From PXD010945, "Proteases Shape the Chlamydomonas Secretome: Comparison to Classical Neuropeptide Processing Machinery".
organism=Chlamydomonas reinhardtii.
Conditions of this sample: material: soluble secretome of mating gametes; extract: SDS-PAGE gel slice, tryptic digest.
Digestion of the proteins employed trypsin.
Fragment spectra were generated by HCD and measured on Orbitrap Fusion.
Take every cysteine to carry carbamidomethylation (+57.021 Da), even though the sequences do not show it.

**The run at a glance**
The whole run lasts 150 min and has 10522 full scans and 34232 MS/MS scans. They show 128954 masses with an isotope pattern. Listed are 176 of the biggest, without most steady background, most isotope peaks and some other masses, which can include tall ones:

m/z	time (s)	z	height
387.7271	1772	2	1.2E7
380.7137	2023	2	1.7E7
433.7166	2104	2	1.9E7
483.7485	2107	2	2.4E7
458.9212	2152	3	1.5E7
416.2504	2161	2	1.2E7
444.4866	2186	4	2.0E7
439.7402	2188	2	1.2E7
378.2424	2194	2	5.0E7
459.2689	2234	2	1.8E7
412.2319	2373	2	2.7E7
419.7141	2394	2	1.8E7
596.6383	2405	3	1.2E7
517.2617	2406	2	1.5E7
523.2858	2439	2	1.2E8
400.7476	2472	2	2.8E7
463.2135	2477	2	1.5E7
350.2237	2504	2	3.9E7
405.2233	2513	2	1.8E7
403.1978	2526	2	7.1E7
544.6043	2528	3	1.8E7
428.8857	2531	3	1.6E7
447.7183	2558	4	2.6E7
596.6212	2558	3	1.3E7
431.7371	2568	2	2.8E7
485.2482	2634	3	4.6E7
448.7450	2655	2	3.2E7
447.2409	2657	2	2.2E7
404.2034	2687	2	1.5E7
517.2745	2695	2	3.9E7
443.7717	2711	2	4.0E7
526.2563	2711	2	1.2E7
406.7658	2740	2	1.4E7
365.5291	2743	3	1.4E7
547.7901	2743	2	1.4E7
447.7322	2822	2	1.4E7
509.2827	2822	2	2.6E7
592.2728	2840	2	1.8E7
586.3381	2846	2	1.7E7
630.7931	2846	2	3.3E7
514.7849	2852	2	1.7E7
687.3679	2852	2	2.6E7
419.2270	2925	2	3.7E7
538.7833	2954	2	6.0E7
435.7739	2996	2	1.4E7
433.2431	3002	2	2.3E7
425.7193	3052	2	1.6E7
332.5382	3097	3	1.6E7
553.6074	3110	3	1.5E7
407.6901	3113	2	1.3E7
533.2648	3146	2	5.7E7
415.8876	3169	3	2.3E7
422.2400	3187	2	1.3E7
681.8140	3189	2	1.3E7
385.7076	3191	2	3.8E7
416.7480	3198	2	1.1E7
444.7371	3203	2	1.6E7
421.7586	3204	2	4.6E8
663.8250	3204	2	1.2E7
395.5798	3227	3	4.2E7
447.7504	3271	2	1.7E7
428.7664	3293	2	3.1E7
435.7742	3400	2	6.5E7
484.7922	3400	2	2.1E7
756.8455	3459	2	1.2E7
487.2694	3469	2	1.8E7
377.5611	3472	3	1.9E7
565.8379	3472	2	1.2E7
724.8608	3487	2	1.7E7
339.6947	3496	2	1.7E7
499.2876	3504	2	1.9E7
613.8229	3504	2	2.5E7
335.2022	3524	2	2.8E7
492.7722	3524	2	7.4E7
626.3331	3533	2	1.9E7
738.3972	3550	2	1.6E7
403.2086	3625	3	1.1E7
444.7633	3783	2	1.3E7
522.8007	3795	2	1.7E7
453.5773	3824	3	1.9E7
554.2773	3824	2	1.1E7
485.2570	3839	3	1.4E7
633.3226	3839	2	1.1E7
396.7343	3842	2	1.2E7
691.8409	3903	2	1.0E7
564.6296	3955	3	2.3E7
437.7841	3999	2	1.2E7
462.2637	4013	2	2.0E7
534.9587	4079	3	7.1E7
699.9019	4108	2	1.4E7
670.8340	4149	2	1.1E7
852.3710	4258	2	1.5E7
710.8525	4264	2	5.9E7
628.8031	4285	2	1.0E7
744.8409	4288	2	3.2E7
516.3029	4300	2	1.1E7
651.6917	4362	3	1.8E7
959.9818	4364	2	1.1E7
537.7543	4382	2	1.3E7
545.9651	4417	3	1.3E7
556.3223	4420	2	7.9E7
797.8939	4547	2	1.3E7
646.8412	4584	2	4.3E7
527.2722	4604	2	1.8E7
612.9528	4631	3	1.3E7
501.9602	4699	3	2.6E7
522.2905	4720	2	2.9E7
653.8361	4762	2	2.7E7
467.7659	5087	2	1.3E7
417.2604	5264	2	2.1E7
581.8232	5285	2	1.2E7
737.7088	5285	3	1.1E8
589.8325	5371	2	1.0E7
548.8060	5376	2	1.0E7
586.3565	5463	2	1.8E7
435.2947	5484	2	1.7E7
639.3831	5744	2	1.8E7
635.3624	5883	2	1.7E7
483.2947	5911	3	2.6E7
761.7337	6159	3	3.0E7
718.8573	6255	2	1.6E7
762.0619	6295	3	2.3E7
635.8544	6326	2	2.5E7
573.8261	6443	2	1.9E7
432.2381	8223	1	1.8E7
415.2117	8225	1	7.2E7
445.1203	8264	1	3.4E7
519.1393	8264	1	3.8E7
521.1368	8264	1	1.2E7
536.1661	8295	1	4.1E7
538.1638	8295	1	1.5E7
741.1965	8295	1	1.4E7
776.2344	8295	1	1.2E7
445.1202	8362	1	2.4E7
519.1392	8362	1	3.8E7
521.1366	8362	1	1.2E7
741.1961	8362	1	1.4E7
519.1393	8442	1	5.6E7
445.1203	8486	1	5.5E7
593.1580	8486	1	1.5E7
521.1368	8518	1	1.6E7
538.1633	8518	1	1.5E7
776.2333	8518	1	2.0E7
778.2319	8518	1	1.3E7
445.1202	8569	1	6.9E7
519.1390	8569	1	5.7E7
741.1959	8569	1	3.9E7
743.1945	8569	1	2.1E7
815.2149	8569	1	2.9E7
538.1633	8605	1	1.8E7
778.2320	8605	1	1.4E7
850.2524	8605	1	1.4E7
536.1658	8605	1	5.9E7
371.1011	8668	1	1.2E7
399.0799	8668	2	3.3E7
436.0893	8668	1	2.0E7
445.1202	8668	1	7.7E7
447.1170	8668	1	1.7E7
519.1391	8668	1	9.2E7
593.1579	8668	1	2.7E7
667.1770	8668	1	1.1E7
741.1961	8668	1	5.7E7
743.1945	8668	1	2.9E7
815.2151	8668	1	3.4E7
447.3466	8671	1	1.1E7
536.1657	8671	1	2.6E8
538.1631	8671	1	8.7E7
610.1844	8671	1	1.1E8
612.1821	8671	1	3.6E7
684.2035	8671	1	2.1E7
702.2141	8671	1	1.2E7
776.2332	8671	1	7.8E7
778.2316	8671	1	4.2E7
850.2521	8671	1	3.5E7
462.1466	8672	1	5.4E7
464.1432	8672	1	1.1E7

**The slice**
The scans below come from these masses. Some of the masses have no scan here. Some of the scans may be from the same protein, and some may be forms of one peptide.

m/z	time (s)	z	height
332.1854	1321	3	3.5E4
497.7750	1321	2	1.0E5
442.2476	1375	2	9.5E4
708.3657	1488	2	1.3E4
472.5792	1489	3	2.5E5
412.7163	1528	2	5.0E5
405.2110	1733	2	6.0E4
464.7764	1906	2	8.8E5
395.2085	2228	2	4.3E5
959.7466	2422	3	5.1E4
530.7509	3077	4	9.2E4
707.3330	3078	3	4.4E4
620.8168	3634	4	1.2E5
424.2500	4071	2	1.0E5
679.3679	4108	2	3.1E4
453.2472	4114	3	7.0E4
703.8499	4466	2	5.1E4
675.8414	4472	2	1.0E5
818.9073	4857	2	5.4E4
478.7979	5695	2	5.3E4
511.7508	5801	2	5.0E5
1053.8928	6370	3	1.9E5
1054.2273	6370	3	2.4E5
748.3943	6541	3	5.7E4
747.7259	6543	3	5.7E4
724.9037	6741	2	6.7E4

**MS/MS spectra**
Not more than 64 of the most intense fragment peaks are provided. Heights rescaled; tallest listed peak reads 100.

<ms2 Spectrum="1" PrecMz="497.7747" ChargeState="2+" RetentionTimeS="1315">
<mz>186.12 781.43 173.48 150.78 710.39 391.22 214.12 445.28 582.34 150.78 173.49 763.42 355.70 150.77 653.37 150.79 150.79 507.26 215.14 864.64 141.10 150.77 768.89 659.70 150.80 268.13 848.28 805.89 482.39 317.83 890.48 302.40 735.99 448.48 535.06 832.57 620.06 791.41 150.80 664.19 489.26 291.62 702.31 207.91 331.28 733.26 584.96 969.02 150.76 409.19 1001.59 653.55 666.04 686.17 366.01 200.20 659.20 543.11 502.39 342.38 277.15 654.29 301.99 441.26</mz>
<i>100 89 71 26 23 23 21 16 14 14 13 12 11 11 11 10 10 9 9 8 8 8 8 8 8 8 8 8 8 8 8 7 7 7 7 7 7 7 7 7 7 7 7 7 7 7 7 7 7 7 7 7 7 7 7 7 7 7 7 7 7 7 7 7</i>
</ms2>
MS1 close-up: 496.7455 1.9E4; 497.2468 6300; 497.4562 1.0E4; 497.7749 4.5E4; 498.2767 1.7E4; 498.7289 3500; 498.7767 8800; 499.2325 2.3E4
Proposed peptide: NVAGAHGLGAK
Conf.: very high, 99%
Protein: Pyrimidine 5-nucleotidase (CHLRE_12g524700v5, A8J5M0)
Labelled peaks:
- a2, 186.12
- b2, 214.12
- b3-NH3, 268.13
- y8²⁺, 355.70
- y9²⁺, 391.22
- y5, 445.28
- prec-NH3²⁺, 489.26
- y6, 582.34
- y7, 653.37
- y8, 710.39
- y9, 781.43

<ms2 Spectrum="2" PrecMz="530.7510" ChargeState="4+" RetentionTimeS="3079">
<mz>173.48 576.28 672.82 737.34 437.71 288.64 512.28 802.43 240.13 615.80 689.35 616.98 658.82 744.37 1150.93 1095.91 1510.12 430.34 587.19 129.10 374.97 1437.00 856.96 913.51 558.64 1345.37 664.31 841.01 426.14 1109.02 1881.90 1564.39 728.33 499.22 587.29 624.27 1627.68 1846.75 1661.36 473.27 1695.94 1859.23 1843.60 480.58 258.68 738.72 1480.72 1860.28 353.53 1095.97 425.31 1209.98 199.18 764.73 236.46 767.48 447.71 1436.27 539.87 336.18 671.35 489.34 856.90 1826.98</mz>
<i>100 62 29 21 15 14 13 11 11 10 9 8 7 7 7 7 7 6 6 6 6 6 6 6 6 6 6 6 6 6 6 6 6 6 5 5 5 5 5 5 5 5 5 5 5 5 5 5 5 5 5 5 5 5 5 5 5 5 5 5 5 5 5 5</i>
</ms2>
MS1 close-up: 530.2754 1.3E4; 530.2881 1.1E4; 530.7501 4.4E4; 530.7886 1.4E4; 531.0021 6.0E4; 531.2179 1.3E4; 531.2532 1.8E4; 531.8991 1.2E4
Proposed peptide: SDHAAAALHALDGNEAPQM(+15.99)GK
Conf.: high, 90%
Protein: Uncharacterized protein (CHLRE_01g038850v5, A0A2K3E781)
Labelled peaks:
- y1-H2O, 129.10
- y5²⁺, 288.64
- b9²⁺, 437.71
- y5-CH4SO, 512.28
- y5, 576.28
- b12²⁺, 587.29
- b13²⁺, 615.80
- b7, 624.27
- b14-NH3²⁺, 664.31
- b14²⁺, 672.82
- b15-H2O²⁺, 728.33
- b15²⁺, 737.34

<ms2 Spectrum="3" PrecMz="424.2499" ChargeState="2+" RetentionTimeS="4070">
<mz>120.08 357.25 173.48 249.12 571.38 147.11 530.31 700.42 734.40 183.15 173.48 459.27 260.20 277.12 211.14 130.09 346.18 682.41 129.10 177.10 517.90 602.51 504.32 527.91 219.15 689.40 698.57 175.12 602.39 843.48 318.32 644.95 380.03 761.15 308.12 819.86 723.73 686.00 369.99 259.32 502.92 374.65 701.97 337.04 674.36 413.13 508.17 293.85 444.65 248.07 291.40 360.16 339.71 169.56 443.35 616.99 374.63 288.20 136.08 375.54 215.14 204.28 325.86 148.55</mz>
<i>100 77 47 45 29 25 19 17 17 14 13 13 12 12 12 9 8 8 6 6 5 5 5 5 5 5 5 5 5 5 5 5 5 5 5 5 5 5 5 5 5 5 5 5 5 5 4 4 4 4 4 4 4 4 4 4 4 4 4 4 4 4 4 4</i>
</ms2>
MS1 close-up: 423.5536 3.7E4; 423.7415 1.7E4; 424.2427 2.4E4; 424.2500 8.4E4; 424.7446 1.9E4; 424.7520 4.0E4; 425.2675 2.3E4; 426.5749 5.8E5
Proposed peptide: FETLPLK
Conf.: very high, 99%
Protein: DUF7912 domain-containing protein (CHLRE_06g290150v5, A0A2K3DQ84)
Labelled peaks:
- immonium F, 120.08
- y1-H2O, 129.10
- y1-NH3, 130.09
- y1, 147.11
- int. LP-CO, 183.15
- int. LP, 211.14
- int. TL, 215.14
- a2, 249.12
- y2, 260.20
- b2, 277.12
- y3, 357.25
- b3-H2O, 360.16
- y5, 571.38
- y6-H2O, 682.41
- y6, 700.42

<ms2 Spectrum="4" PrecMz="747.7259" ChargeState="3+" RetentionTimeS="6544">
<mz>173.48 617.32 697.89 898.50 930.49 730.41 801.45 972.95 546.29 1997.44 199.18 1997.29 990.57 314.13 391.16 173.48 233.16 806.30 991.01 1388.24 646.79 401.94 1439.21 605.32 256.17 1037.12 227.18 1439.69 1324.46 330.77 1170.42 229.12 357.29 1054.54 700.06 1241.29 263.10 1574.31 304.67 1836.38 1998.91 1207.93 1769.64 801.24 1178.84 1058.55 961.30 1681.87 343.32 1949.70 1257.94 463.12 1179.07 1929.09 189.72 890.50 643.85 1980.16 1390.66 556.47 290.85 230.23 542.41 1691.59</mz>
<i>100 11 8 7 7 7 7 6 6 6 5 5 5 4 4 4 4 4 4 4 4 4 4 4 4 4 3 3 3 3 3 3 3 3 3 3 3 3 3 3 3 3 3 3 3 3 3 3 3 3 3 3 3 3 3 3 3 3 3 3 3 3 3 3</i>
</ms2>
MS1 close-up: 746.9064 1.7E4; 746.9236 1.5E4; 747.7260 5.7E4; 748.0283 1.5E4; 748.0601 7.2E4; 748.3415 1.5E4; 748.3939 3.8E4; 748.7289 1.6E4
Proposed peptide: LLEAETEVANLQEALAAEQAK
Conf.: high, 90%
Protein: Ubiquitin carboxyl-terminal hydrolase (Q6PLP9)
Labelled peaks:
- a2, 199.18
- b2, 227.18
- y5, 546.29
- y6, 617.32
- y7, 730.41
- y8, 801.45
- y9, 930.49
- y10, 1058.55

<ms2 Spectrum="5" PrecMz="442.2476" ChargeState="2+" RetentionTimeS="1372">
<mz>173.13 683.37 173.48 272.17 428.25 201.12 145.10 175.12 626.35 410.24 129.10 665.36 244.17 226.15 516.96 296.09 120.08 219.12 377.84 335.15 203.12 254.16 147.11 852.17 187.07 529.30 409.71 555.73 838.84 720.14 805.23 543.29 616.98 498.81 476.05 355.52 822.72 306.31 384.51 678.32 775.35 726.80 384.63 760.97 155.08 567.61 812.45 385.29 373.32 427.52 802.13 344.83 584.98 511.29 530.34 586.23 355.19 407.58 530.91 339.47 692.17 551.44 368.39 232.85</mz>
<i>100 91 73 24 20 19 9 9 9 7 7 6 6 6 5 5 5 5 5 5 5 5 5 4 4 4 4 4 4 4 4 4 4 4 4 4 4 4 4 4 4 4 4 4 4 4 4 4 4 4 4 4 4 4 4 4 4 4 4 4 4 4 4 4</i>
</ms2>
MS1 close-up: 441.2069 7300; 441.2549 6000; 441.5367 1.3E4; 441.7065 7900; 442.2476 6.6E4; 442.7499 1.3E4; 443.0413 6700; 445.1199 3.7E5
Proposed peptide: TVGPTPSPK
Conf.: very high, 99%
Protein: Pyrimidine 5-nucleotidase (CHLRE_12g524700v5, A8J5M0)
Labelled peaks:
- y1-H2O, 129.10
- y1, 147.11
- int. GP, 155.08
- a2, 173.13
- b2, 201.12
- y2-H2O, 226.15
- y2, 244.17
- y4-H2O, 410.24
- y4, 428.25
- y5-H2O, 511.29
- y5, 529.30
- y6, 626.35
- y7-H2O, 665.36
- y7, 683.37

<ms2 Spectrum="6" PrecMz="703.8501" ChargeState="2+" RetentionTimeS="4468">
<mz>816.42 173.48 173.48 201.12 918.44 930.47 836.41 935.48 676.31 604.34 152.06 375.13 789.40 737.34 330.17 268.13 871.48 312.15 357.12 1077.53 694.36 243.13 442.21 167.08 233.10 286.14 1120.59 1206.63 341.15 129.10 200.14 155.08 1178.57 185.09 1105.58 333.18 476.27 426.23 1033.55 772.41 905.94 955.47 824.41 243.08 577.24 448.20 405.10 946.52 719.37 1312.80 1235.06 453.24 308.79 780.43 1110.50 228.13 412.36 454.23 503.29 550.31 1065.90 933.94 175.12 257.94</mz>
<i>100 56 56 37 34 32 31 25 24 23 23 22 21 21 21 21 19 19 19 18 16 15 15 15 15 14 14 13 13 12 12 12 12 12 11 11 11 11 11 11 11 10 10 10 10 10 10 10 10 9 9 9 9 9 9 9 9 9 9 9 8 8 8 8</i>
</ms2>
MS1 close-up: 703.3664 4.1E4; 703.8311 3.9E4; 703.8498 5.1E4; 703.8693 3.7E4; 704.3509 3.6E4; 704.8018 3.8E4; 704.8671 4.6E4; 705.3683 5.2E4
Proposed peptide: DITFNPDTGAISR
Conf.: very high, 99%
Protein: PRC-barrel domain-containing protein (CHLRE_17g738200v5, A0A2K3CRJ5)
Labelled peaks:
- y1, 175.12
- a2, 201.12
- b3-H2O, 312.15
- b3, 330.17
- y5, 503.29
- y6, 604.34
- y7, 719.37
- y8, 816.42
- y9, 930.47
- y10, 1077.53
- y11, 1178.57

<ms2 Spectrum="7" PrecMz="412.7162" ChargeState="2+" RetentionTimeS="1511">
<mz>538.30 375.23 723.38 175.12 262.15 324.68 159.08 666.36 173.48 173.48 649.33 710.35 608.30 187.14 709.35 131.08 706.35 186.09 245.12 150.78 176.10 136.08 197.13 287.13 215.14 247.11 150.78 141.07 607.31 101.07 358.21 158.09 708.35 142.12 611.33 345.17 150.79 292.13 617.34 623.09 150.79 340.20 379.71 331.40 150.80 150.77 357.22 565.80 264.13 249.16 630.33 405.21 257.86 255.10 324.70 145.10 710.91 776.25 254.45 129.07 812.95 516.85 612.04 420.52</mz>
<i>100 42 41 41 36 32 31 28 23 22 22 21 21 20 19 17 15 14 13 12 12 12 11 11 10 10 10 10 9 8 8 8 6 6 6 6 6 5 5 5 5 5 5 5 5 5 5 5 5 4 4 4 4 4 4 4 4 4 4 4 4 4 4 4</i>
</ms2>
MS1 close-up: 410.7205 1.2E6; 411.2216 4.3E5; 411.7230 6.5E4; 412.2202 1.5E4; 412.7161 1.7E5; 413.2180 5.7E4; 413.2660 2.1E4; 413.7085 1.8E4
Proposed peptide: TGQYLSR
Conf.: very high, 99%
Protein: Elongation factor P (CHLRE_16g691000v5, A0A2K3CSJ6)
Labelled peaks:
- immonium Q, 101.07
- a2, 131.08
- immonium Y, 136.08
- b2-H2O, 141.07
- y1-NH3, 158.09
- b2, 159.08
- y1, 175.12
- int. GQ, 186.09
- y2-NH3, 245.12
- y2, 262.15
- int. QY-CO, 264.13
- b3, 287.13
- int. QY, 292.13
- y5-H2O²⁺, 324.68
- y3-H2O, 357.22
- y3-NH3, 358.21
- y3, 375.23
- int. QYL, 405.21
- y4, 538.30
- y5-NH3, 649.33
- y5, 666.36
- y6-NH3, 706.35
- y6, 723.38

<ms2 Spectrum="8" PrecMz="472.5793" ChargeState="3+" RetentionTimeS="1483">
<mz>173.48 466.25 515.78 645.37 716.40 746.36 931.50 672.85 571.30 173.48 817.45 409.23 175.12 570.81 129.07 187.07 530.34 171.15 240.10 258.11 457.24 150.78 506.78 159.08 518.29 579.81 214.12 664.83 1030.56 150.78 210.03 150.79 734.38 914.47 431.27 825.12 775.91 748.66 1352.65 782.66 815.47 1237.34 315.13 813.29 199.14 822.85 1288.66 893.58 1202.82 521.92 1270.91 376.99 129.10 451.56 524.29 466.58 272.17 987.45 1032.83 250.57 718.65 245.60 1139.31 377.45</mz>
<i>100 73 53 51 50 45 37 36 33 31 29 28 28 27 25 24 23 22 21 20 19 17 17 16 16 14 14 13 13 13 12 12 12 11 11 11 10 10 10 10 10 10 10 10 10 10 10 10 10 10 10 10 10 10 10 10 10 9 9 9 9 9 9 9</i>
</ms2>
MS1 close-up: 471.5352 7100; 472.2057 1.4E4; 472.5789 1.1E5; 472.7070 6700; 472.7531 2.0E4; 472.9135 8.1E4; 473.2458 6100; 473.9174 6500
Proposed peptide: AGEQVNTADVQKR
Conf.: very high, 99%
Protein: Elongation factor P (CHLRE_16g691000v5, A0A2K3CSJ6)
Labelled peaks:
- b2, 129.07
- int. GE-CO, 159.08
- y1, 175.12
- int. GE, 187.07
- int. VN, 214.12
- b3-H2O, 240.10
- b3, 258.11
- int. GEQ, 315.13
- y7²⁺, 409.23
- y3, 431.27
- y8-H2O²⁺, 457.24
- y8²⁺, 466.25
- prec-H2O³⁺, 466.58
- y9-H2O²⁺, 506.78
- y9²⁺, 515.78
- y4, 530.34
- y10-H2O²⁺, 570.81
- y10-NH3²⁺, 571.30
- y10²⁺, 579.81
- y5, 645.37
- y12²⁺, 672.85
- y6, 716.40
- y7, 817.45
- y8-NH3, 914.47
- y8, 931.50
- y9, 1030.56

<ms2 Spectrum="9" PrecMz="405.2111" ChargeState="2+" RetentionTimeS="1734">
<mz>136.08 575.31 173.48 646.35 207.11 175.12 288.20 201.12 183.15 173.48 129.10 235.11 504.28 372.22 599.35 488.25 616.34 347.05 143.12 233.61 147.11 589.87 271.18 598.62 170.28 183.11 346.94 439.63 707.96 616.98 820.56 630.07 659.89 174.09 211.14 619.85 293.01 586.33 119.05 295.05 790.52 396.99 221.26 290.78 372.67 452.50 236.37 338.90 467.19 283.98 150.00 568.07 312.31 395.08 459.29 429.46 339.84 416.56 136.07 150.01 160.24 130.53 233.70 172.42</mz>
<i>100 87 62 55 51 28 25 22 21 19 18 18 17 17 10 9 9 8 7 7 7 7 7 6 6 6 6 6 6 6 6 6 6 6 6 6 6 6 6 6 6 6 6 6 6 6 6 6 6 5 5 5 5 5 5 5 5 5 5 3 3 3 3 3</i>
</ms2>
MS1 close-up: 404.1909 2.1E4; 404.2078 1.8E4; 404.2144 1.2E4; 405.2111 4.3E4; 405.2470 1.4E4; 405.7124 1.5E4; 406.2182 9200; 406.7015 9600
Proposed peptide: YAASEIR
Conf.: very high, 98%
Protein: Ubiquitin carboxyl-terminal hydrolase (Q6PLP9)
Labelled peaks:
- immonium Y, 136.08
- y1, 175.12
- a2, 207.11
- b2, 235.11
- y2-NH3, 271.18
- y2, 288.20
- y4, 504.28
- y5, 575.31
- y6, 646.35

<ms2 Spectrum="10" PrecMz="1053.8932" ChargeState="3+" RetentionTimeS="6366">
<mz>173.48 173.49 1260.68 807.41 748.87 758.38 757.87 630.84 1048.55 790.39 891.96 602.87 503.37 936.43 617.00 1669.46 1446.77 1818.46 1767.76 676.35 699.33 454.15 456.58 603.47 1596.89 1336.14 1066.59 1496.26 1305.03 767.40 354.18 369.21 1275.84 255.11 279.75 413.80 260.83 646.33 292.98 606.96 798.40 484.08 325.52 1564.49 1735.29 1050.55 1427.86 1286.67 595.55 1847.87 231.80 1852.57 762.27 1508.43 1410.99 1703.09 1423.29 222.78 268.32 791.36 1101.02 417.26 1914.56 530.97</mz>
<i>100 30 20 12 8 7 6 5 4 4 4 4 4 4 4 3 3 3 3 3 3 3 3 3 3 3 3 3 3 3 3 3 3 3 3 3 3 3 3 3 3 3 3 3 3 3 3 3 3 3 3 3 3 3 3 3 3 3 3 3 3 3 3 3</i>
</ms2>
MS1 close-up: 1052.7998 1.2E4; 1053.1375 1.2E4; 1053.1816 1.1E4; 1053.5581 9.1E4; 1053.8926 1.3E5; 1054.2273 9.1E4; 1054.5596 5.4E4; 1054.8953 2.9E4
Proposed peptide: GNTVSGGSKPATVETGAVVSVPLFINEGETIK picked at isotope +1
Conf.: low, 60%
Protein: Elongation factor P (CHLRE_16g691000v5, A0A2K3CSJ6), if the peptide is right
Labelled peaks:
- b3-H2O, 255.11
- b4-H2O, 354.18
- int. PATV, 369.21
- y11²⁺, 630.84
- y6, 676.35
- b17-H2O²⁺, 748.87
- b17²⁺, 757.87
- b17²⁺ iso1, 758.38
- y7, 790.39
- b18-H2O²⁺, 798.40
- b18²⁺, 807.41
- b20-NH3²⁺, 891.96
- y9, 1050.55
- y11, 1260.68
- y13, 1446.77

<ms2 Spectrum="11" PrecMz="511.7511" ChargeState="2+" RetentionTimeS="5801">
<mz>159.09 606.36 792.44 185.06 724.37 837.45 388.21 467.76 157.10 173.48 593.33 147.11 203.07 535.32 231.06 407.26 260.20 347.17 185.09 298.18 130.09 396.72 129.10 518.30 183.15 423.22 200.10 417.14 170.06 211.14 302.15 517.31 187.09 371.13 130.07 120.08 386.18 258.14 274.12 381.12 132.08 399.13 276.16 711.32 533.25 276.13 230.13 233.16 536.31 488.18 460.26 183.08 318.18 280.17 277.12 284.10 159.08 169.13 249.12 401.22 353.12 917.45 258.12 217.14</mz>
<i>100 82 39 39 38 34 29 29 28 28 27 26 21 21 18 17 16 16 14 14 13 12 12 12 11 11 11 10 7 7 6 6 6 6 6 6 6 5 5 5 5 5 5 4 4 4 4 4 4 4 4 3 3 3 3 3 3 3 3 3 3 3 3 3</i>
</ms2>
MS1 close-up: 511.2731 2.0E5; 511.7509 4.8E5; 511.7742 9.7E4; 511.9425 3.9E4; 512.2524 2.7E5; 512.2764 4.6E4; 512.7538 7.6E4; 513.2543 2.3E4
Proposed peptide: DDWAQFLK
Conf.: very high, 99%
Protein: Elongation factor P (CHLRE_16g691000v5, A0A2K3CSJ6)
Labelled peaks:
- immonium F, 120.08
- y1-H2O, 129.10
- y1-NH3, 130.09
- y1, 147.11
- immonium W, 159.09
- int. AQ, 200.10
- a2, 203.07
- int. WA-CO, 230.13
- b2, 231.06
- int. WA, 258.12
- y2, 260.20
- int. QF, 276.13
- int. AQF, 347.17
- int. WAQ, 386.18
- y6-NH3²⁺, 388.21
- y6²⁺, 396.72
- b3-H2O, 399.13
- y3, 407.26
- b3, 417.14
- int. AQFL, 460.26
- b4, 488.18
- y4-H2O, 517.31
- y4-NH3, 518.30
- int. WAQF, 533.25
- y4, 535.32
- y5, 606.36
- y6, 792.44
Likely co-fragmented peptide: SPLMGLFEK (2+), giving b2 185.09, y2 276.16, b3 298.18, y3 423.22, y4 536.31, y5 593.33, y6 724.37, y7 837.45

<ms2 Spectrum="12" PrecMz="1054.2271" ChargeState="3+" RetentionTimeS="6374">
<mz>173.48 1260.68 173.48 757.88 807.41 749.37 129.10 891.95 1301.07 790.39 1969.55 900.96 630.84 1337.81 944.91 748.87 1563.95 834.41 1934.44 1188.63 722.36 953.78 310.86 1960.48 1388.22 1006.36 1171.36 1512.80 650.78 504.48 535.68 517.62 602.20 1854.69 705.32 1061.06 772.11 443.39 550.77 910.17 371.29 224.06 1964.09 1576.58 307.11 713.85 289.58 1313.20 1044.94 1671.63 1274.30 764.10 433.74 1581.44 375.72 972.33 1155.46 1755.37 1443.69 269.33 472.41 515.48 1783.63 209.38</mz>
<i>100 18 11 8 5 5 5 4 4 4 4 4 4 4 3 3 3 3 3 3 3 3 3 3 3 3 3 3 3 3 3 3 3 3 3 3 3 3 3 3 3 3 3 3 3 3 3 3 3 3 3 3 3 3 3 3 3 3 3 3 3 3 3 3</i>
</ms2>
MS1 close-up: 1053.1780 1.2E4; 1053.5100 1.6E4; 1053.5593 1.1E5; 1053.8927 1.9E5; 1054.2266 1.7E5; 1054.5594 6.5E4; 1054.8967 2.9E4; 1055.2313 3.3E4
Proposed peptide: GNTVSGGSKPATVETGAVVSVPLFINEGETIK picked at isotope +2
Conf.: low, 60%
Protein: Elongation factor P (CHLRE_16g691000v5, A0A2K3CSJ6), if the peptide is right
Labelled peaks:
- y1-H2O, 129.10
- y11²⁺, 630.84
- b16²⁺, 722.36
- b17-H2O²⁺, 748.87
- b17-H2O²⁺ iso1, 749.37
- b17²⁺, 757.88
- y7, 790.39
- b18²⁺, 807.41
- b20-NH3²⁺, 891.95
- y11, 1260.68

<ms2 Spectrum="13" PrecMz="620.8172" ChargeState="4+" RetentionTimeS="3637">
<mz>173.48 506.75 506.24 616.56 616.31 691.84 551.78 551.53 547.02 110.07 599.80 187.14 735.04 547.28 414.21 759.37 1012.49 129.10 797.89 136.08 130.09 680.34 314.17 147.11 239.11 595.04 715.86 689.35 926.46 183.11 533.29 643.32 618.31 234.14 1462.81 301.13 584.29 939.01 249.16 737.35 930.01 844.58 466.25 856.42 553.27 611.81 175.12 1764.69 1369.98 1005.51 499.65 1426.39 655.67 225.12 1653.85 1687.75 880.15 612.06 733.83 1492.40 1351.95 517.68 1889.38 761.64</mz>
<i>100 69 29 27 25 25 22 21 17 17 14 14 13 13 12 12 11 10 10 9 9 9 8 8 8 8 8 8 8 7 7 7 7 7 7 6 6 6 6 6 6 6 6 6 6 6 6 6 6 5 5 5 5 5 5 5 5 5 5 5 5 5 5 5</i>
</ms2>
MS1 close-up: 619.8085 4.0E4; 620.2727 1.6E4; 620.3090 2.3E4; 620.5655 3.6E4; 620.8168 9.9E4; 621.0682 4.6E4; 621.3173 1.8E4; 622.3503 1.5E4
Proposed peptide: unassigned

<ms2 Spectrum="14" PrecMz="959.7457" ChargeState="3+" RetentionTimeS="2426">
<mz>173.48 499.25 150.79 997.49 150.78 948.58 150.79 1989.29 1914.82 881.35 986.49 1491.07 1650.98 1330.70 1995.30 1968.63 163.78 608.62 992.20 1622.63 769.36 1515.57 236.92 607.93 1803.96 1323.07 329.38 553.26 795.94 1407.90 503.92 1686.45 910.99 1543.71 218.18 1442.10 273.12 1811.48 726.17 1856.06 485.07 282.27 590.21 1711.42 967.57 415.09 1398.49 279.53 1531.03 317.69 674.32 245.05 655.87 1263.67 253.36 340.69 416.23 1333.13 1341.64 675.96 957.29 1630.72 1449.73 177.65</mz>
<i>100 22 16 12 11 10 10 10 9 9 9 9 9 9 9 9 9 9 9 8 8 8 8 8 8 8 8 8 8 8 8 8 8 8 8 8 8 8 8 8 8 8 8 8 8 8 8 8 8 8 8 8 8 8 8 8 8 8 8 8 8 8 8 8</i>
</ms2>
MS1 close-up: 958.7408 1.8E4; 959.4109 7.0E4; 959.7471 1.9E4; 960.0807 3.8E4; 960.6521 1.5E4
Proposed peptide: SEADTDM(+15.99)KDQSGGPGGEEAPPGVGEEGAGK picked at isotope +2
Conf.: low, 55%
Protein: Uncharacterized protein (CHLRE_01g038850v5, A0A2K3E781), if the peptide is right
Labelled peaks:
- y11²⁺, 499.25
- y17²⁺, 769.36
- y11, 997.49

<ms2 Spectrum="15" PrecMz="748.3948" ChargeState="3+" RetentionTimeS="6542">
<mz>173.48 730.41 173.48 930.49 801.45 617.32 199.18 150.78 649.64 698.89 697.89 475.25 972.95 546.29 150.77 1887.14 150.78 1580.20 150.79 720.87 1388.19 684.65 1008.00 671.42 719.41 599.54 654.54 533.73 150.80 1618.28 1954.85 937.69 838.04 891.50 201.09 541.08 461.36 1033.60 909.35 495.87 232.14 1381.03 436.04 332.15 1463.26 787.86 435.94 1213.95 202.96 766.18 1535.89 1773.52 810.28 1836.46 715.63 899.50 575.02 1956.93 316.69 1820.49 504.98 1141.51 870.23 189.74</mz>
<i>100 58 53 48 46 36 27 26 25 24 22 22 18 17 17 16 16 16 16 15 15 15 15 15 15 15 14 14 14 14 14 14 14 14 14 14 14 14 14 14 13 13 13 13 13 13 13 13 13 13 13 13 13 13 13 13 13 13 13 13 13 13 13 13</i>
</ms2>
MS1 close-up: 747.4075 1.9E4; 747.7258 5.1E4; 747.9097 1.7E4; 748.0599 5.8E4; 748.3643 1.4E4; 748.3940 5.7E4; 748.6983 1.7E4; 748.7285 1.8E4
Proposed peptide: LLEAETEVANLQEALAAEQAK picked at isotope +2
Conf.: high, 90%
Protein: Ubiquitin carboxyl-terminal hydrolase (Q6PLP9)
Labelled peaks:
- a2, 199.18
- y4, 475.25
- y5, 546.29
- y6, 617.32
- y7, 730.41
- y8, 801.45
- y9, 930.49
- y19²⁺, 1008.00

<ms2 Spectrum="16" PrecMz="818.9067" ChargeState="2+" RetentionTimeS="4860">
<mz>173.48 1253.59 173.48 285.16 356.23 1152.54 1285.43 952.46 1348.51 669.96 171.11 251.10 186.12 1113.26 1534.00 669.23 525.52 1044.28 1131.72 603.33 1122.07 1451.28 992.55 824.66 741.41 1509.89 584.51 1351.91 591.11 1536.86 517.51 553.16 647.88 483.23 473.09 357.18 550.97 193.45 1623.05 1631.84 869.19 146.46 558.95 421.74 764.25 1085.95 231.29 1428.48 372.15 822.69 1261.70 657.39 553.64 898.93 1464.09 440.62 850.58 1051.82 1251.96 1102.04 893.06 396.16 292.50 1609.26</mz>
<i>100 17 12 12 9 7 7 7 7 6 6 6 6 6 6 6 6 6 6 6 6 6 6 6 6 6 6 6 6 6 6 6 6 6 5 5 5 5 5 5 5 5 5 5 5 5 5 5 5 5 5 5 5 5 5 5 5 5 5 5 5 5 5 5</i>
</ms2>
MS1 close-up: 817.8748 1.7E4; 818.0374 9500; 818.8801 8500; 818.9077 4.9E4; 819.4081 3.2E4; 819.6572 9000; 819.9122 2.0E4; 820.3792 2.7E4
Proposed peptide: VANVTEASFDDEVLK
Conf.: high, 90%
Protein: Thioredoxin x (TRXx, Q84XR9)
Labelled peaks:
- b2, 171.11
- b3, 285.16
- y5, 603.33
- y8, 952.46
- y10, 1152.54
- y11, 1253.59

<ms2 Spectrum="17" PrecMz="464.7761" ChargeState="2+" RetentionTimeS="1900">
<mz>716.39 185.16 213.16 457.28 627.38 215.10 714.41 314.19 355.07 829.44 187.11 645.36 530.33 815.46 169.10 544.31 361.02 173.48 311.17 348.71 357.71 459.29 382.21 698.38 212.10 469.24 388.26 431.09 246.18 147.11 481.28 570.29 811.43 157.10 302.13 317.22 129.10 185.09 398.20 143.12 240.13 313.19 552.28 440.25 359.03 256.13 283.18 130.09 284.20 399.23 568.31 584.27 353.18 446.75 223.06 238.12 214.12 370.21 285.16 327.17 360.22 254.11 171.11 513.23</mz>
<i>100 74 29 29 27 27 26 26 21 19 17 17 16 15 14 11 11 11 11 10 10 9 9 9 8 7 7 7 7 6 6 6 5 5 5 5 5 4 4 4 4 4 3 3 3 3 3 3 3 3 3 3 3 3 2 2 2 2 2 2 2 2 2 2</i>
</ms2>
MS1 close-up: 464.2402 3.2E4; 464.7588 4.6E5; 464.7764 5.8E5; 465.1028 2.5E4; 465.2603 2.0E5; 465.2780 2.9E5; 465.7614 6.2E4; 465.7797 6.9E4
Proposed peptide: IVATSPNVK
Conf.: very high, 99%
Protein: Elongation factor P (CHLRE_16g691000v5, A0A2K3CSJ6)
Labelled peaks:
- y1-H2O, 129.10
- y1-NH3, 130.09
- int. VA-CO, 143.12
- y1, 147.11
- int. SP-CO, 157.10
- int. VA, 171.11
- int. SP, 185.09
- a2, 185.16
- int. PN, 212.10
- b2, 213.16
- int. NV, 214.12
- y2, 246.18
- b3, 284.20
- int. PNV, 311.17
- y3, 360.22
- int. SPNV, 398.20
- y8-H2O²⁺, 399.23
- y4-NH3, 440.25
- y4, 457.28
- y5, 544.31
- y6, 645.36
- y7-H2O, 698.38
- y7, 716.39
- y8, 815.46
Likely co-fragmented peptide: VDSPAAAAVK (2+), giving b2 215.10, b3 302.13, y3 317.22, y4 388.26, y5 459.29, y6 530.33, y7 627.38, y8 714.41, y9 829.44

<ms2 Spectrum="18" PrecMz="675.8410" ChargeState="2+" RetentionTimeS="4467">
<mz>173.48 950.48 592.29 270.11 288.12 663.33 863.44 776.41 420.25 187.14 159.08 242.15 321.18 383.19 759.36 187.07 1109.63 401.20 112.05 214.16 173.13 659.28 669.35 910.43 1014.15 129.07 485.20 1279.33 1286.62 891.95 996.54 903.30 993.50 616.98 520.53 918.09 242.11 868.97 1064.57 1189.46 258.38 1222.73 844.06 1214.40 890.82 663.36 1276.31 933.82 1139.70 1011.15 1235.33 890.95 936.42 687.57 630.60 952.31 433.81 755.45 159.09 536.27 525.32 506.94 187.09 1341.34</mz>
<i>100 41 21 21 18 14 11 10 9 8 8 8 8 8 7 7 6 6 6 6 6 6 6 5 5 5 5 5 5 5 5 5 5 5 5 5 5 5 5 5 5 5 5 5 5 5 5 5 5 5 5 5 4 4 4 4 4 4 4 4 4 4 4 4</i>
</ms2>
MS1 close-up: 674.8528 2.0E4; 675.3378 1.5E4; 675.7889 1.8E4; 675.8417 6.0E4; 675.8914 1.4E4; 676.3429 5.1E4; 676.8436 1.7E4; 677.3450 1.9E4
Proposed peptide: DATLSSLAGDVSSK
Conf.: very high, 99%
Protein: Uncharacterized protein (CHLRE_06g278256v5, A8J8V5)
Labelled peaks:
- a2, 159.08
- b2, 187.07
- int. LAG, 242.15
- b3-H2O, 270.11
- b3, 288.12
- y3, 321.18
- b4-H2O, 383.19
- b4, 401.20
- y4, 420.25
- y6, 592.29
- y7, 663.33
- y8, 776.41
- y9, 863.44
- y10, 950.48

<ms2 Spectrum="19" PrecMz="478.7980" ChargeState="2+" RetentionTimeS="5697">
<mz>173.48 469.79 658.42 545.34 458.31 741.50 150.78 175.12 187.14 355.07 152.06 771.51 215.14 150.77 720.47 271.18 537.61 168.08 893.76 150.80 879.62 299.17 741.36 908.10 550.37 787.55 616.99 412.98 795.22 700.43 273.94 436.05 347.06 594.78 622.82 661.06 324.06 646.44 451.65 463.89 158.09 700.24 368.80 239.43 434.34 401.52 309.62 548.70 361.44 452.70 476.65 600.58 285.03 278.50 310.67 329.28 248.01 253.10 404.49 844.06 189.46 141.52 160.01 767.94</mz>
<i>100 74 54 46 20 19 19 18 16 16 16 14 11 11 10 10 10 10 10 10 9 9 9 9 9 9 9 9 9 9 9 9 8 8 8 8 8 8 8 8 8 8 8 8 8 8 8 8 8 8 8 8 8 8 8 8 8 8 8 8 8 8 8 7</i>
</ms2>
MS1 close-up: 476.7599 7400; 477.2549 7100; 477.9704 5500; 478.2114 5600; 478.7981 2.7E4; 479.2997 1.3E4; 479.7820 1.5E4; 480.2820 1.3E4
Proposed peptide: QGILSGILR
Conf.: very high, 99%
Protein: PRC-barrel domain-containing protein (CHLRE_17g738200v5, A0A2K3CRJ5)
Labelled peaks:
- a2, 158.09
- b2-H2O, 168.08
- y1, 175.12
- a3, 271.18
- b3, 299.17
- y4, 458.31
- prec-H2O²⁺, 469.79
- y5, 545.34
- y6, 658.42
- y7, 771.51

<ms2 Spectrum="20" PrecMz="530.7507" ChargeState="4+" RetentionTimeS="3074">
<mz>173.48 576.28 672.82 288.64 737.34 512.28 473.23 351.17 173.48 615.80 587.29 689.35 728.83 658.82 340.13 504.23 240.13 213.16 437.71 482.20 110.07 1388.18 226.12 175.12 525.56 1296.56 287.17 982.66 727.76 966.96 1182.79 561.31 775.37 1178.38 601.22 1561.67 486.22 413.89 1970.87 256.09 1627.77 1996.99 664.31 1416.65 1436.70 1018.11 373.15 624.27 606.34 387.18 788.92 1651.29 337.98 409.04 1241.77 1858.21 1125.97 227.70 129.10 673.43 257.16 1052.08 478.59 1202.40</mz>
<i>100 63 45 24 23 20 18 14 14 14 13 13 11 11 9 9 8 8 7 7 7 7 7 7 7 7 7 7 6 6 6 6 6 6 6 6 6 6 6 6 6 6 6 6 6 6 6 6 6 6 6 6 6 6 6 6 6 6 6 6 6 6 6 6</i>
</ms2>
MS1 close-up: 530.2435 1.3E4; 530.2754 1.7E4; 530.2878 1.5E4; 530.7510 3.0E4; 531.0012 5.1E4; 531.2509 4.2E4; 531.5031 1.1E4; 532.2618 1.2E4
The same precursor as scan 2 and at about the same time. Recurring here: that scan's b7, b9²⁺, b12²⁺, b13²⁺, b14²⁺, b15²⁺, y5 and y5²⁺.
Proposed peptide: SDHAAAALHALDGNEAPQM(+15.99)GK
Conf.: very high, 99%
Protein: Uncharacterized protein (CHLRE_01g038850v5, A0A2K3E781)
Labelled peaks:
- immonium H, 110.07
- y1-H2O, 129.10
- y3-CH4SO, 287.17
- y5²⁺, 288.64
- b3, 340.13
- y3, 351.17
- int. PQM(+15.99), 373.15
- b9²⁺, 437.71
- b10²⁺, 473.23
- b5, 482.20
- y5-CH4SO, 512.28
- y5, 576.28
- b12²⁺, 587.29
- b13²⁺, 615.80
- b7, 624.27
- b14-NH3²⁺, 664.31
- b14²⁺, 672.82
- b15-NH3²⁺, 728.83
- b15²⁺, 737.34
- y15-H2O²⁺, 775.37

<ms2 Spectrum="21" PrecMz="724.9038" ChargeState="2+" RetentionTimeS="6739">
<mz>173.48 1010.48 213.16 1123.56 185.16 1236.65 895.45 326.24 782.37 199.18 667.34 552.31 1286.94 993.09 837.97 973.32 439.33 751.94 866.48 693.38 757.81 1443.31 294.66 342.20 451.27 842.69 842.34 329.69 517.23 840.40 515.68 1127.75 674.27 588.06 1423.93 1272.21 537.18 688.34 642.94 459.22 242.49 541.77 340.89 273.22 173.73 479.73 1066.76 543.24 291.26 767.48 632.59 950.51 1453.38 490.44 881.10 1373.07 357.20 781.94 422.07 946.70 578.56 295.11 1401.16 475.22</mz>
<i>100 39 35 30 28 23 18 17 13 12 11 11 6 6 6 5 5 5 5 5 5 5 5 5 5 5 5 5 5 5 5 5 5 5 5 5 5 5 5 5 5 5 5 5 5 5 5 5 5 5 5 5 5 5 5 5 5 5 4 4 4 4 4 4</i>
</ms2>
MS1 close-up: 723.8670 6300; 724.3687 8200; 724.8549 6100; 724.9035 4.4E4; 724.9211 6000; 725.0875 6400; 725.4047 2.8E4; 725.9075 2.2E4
Proposed peptide: VLLLDLDDTLYR
Conf.: very high, 99%
Protein: Pyrimidine 5-nucleotidase (CHLRE_12g524700v5, A8J5M0)
Labelled peaks:
- a2, 185.16
- b2, 213.16
- b3, 326.24
- int. LLD, 342.20
- b4, 439.33
- y3, 451.27
- y4, 552.31
- y5, 667.34
- y6, 782.37
- y7, 895.45
- y8, 1010.48
- y9, 1123.56
- y10, 1236.65

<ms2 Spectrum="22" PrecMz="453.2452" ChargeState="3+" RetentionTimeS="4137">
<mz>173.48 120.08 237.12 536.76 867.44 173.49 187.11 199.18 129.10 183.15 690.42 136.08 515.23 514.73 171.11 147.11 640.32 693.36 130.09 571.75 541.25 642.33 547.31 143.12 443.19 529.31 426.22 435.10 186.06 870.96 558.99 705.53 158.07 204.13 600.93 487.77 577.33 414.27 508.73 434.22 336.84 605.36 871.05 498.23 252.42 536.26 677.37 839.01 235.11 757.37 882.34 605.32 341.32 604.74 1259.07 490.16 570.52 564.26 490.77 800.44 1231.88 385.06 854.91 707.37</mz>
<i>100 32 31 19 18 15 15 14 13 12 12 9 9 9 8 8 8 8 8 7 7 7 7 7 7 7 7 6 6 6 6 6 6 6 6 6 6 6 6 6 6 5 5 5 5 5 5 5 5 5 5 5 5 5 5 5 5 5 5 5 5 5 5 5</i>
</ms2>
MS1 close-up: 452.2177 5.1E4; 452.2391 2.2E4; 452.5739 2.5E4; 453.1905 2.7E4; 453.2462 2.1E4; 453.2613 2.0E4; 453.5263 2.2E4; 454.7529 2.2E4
Proposed peptide: TYIIGGIVDHNR
Conf.: very high, 99%
Protein: tRNA (guanine(9)-N(1))-methyltransferase (CHLRE_06g278500v5, A0A2K3DPJ9)
Labelled peaks:
- immonium Y, 136.08
- a2, 237.12
- y3, 426.22
- y8²⁺, 434.22
- y9²⁺, 490.77
- y4, 541.25
- y10²⁺, 547.31
- a6, 577.33
- b6, 605.32
- y5, 640.32
- y8, 867.44

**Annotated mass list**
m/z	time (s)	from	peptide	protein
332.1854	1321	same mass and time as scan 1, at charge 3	NVAGAHGLGAK	Pyrimidine 5-nucleotidase (A8J5M0)
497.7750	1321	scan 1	NVAGAHGLGAK	Pyrimidine 5-nucleotidase (A8J5M0)
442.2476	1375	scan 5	TVGPTPSPK	Pyrimidine 5-nucleotidase (A8J5M0)
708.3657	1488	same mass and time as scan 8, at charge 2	AGEQVNTADVQKR	Elongation factor P (A0A2K3CSJ6)
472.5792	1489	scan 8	AGEQVNTADVQKR	Elongation factor P (A0A2K3CSJ6)
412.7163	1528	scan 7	TGQYLSR	Elongation factor P (A0A2K3CSJ6)
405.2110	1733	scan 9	YAASEIR	Ubiquitin carboxyl-terminal hydrolase (Q6PLP9)
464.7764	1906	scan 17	IVATSPNVK	Elongation factor P (A0A2K3CSJ6)
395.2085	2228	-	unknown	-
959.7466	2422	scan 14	SEADTDM(+15.99)KDQSGGPGGEEAPPGVGEEGAGK picked at isotope +2 (uncertain)	Uncharacterized protein (A0A2K3E781), if the peptide is right
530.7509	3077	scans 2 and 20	SDHAAAALHALDGNEAPQM(+15.99)GK	Uncharacterized protein (A0A2K3E781)
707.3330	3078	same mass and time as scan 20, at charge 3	SDHAAAALHALDGNEAPQM(+15.99)GK	Uncharacterized protein (A0A2K3E781)
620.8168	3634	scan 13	unknown	-
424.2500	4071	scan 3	FETLPLK	DUF7912 domain-containing protein (A0A2K3DQ84)
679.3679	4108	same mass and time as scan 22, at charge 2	TYIIGGIVDHNR	tRNA (guanine(9)-N(1))-methyltransferase (A0A2K3DPJ9)
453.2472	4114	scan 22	TYIIGGIVDHNR	tRNA (guanine(9)-N(1))-methyltransferase (A0A2K3DPJ9)
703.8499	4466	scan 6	DITFNPDTGAISR	PRC-barrel domain-containing protein (A0A2K3CRJ5)
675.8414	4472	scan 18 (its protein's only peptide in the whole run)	DATLSSLAGDVSSK	Uncharacterized protein (A8J8V5) (rests on one peptide)
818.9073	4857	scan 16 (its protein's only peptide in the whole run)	VANVTEASFDDEVLK	TRXx (rests on one peptide)
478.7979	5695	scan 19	QGILSGILR	PRC-barrel domain-containing protein (A0A2K3CRJ5)
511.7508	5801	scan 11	DDWAQFLK	Elongation factor P (A0A2K3CSJ6)
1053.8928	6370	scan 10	GNTVSGGSKPATVETGAVVSVPLFINEGETIK picked at isotope +1 (uncertain)	Elongation factor P (A0A2K3CSJ6), if the peptide is right
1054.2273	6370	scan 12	GNTVSGGSKPATVETGAVVSVPLFINEGETIK picked at isotope +2 (uncertain)	Elongation factor P (A0A2K3CSJ6), if the peptide is right
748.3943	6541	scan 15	LLEAETEVANLQEALAAEQAK picked at isotope +2	Ubiquitin carboxyl-terminal hydrolase (Q6PLP9)
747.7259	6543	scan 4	LLEAETEVANLQEALAAEQAK	Ubiquitin carboxyl-terminal hydrolase (Q6PLP9)
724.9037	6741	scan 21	VLLLDLDDTLYR	Pyrimidine 5-nucleotidase (A8J5M0)

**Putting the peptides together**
- Scans 1, 5 and 21: 3 peptides of Pyrimidine 5-nucleotidase (CHLRE_12g524700v5, A8J5M0). These scans cover residues 2-10, 18-29 and 198-208 of its 280 residues.
- Scans 4, 9 and 15: 2 peptides of Ubiquitin carboxyl-terminal hydrolase (Q6PLP9). These scans cover residues 202-208 and 258-278 of its 331 residues.
- Scans 6 and 19: 2 peptides of PRC-barrel domain-containing protein (CHLRE_17g738200v5, A0A2K3CRJ5). These scans cover residues 125-137 and 186-194 of its 548 residues.
- Scans 7, 8, 11 and 17: 4 peptides of Elongation factor P (CHLRE_16g691000v5, A0A2K3CSJ6). These scans cover residues 88-100, 128-135, 162-170 and 207-213 of its 216 residues. Scans 10 and 12 may belong here too.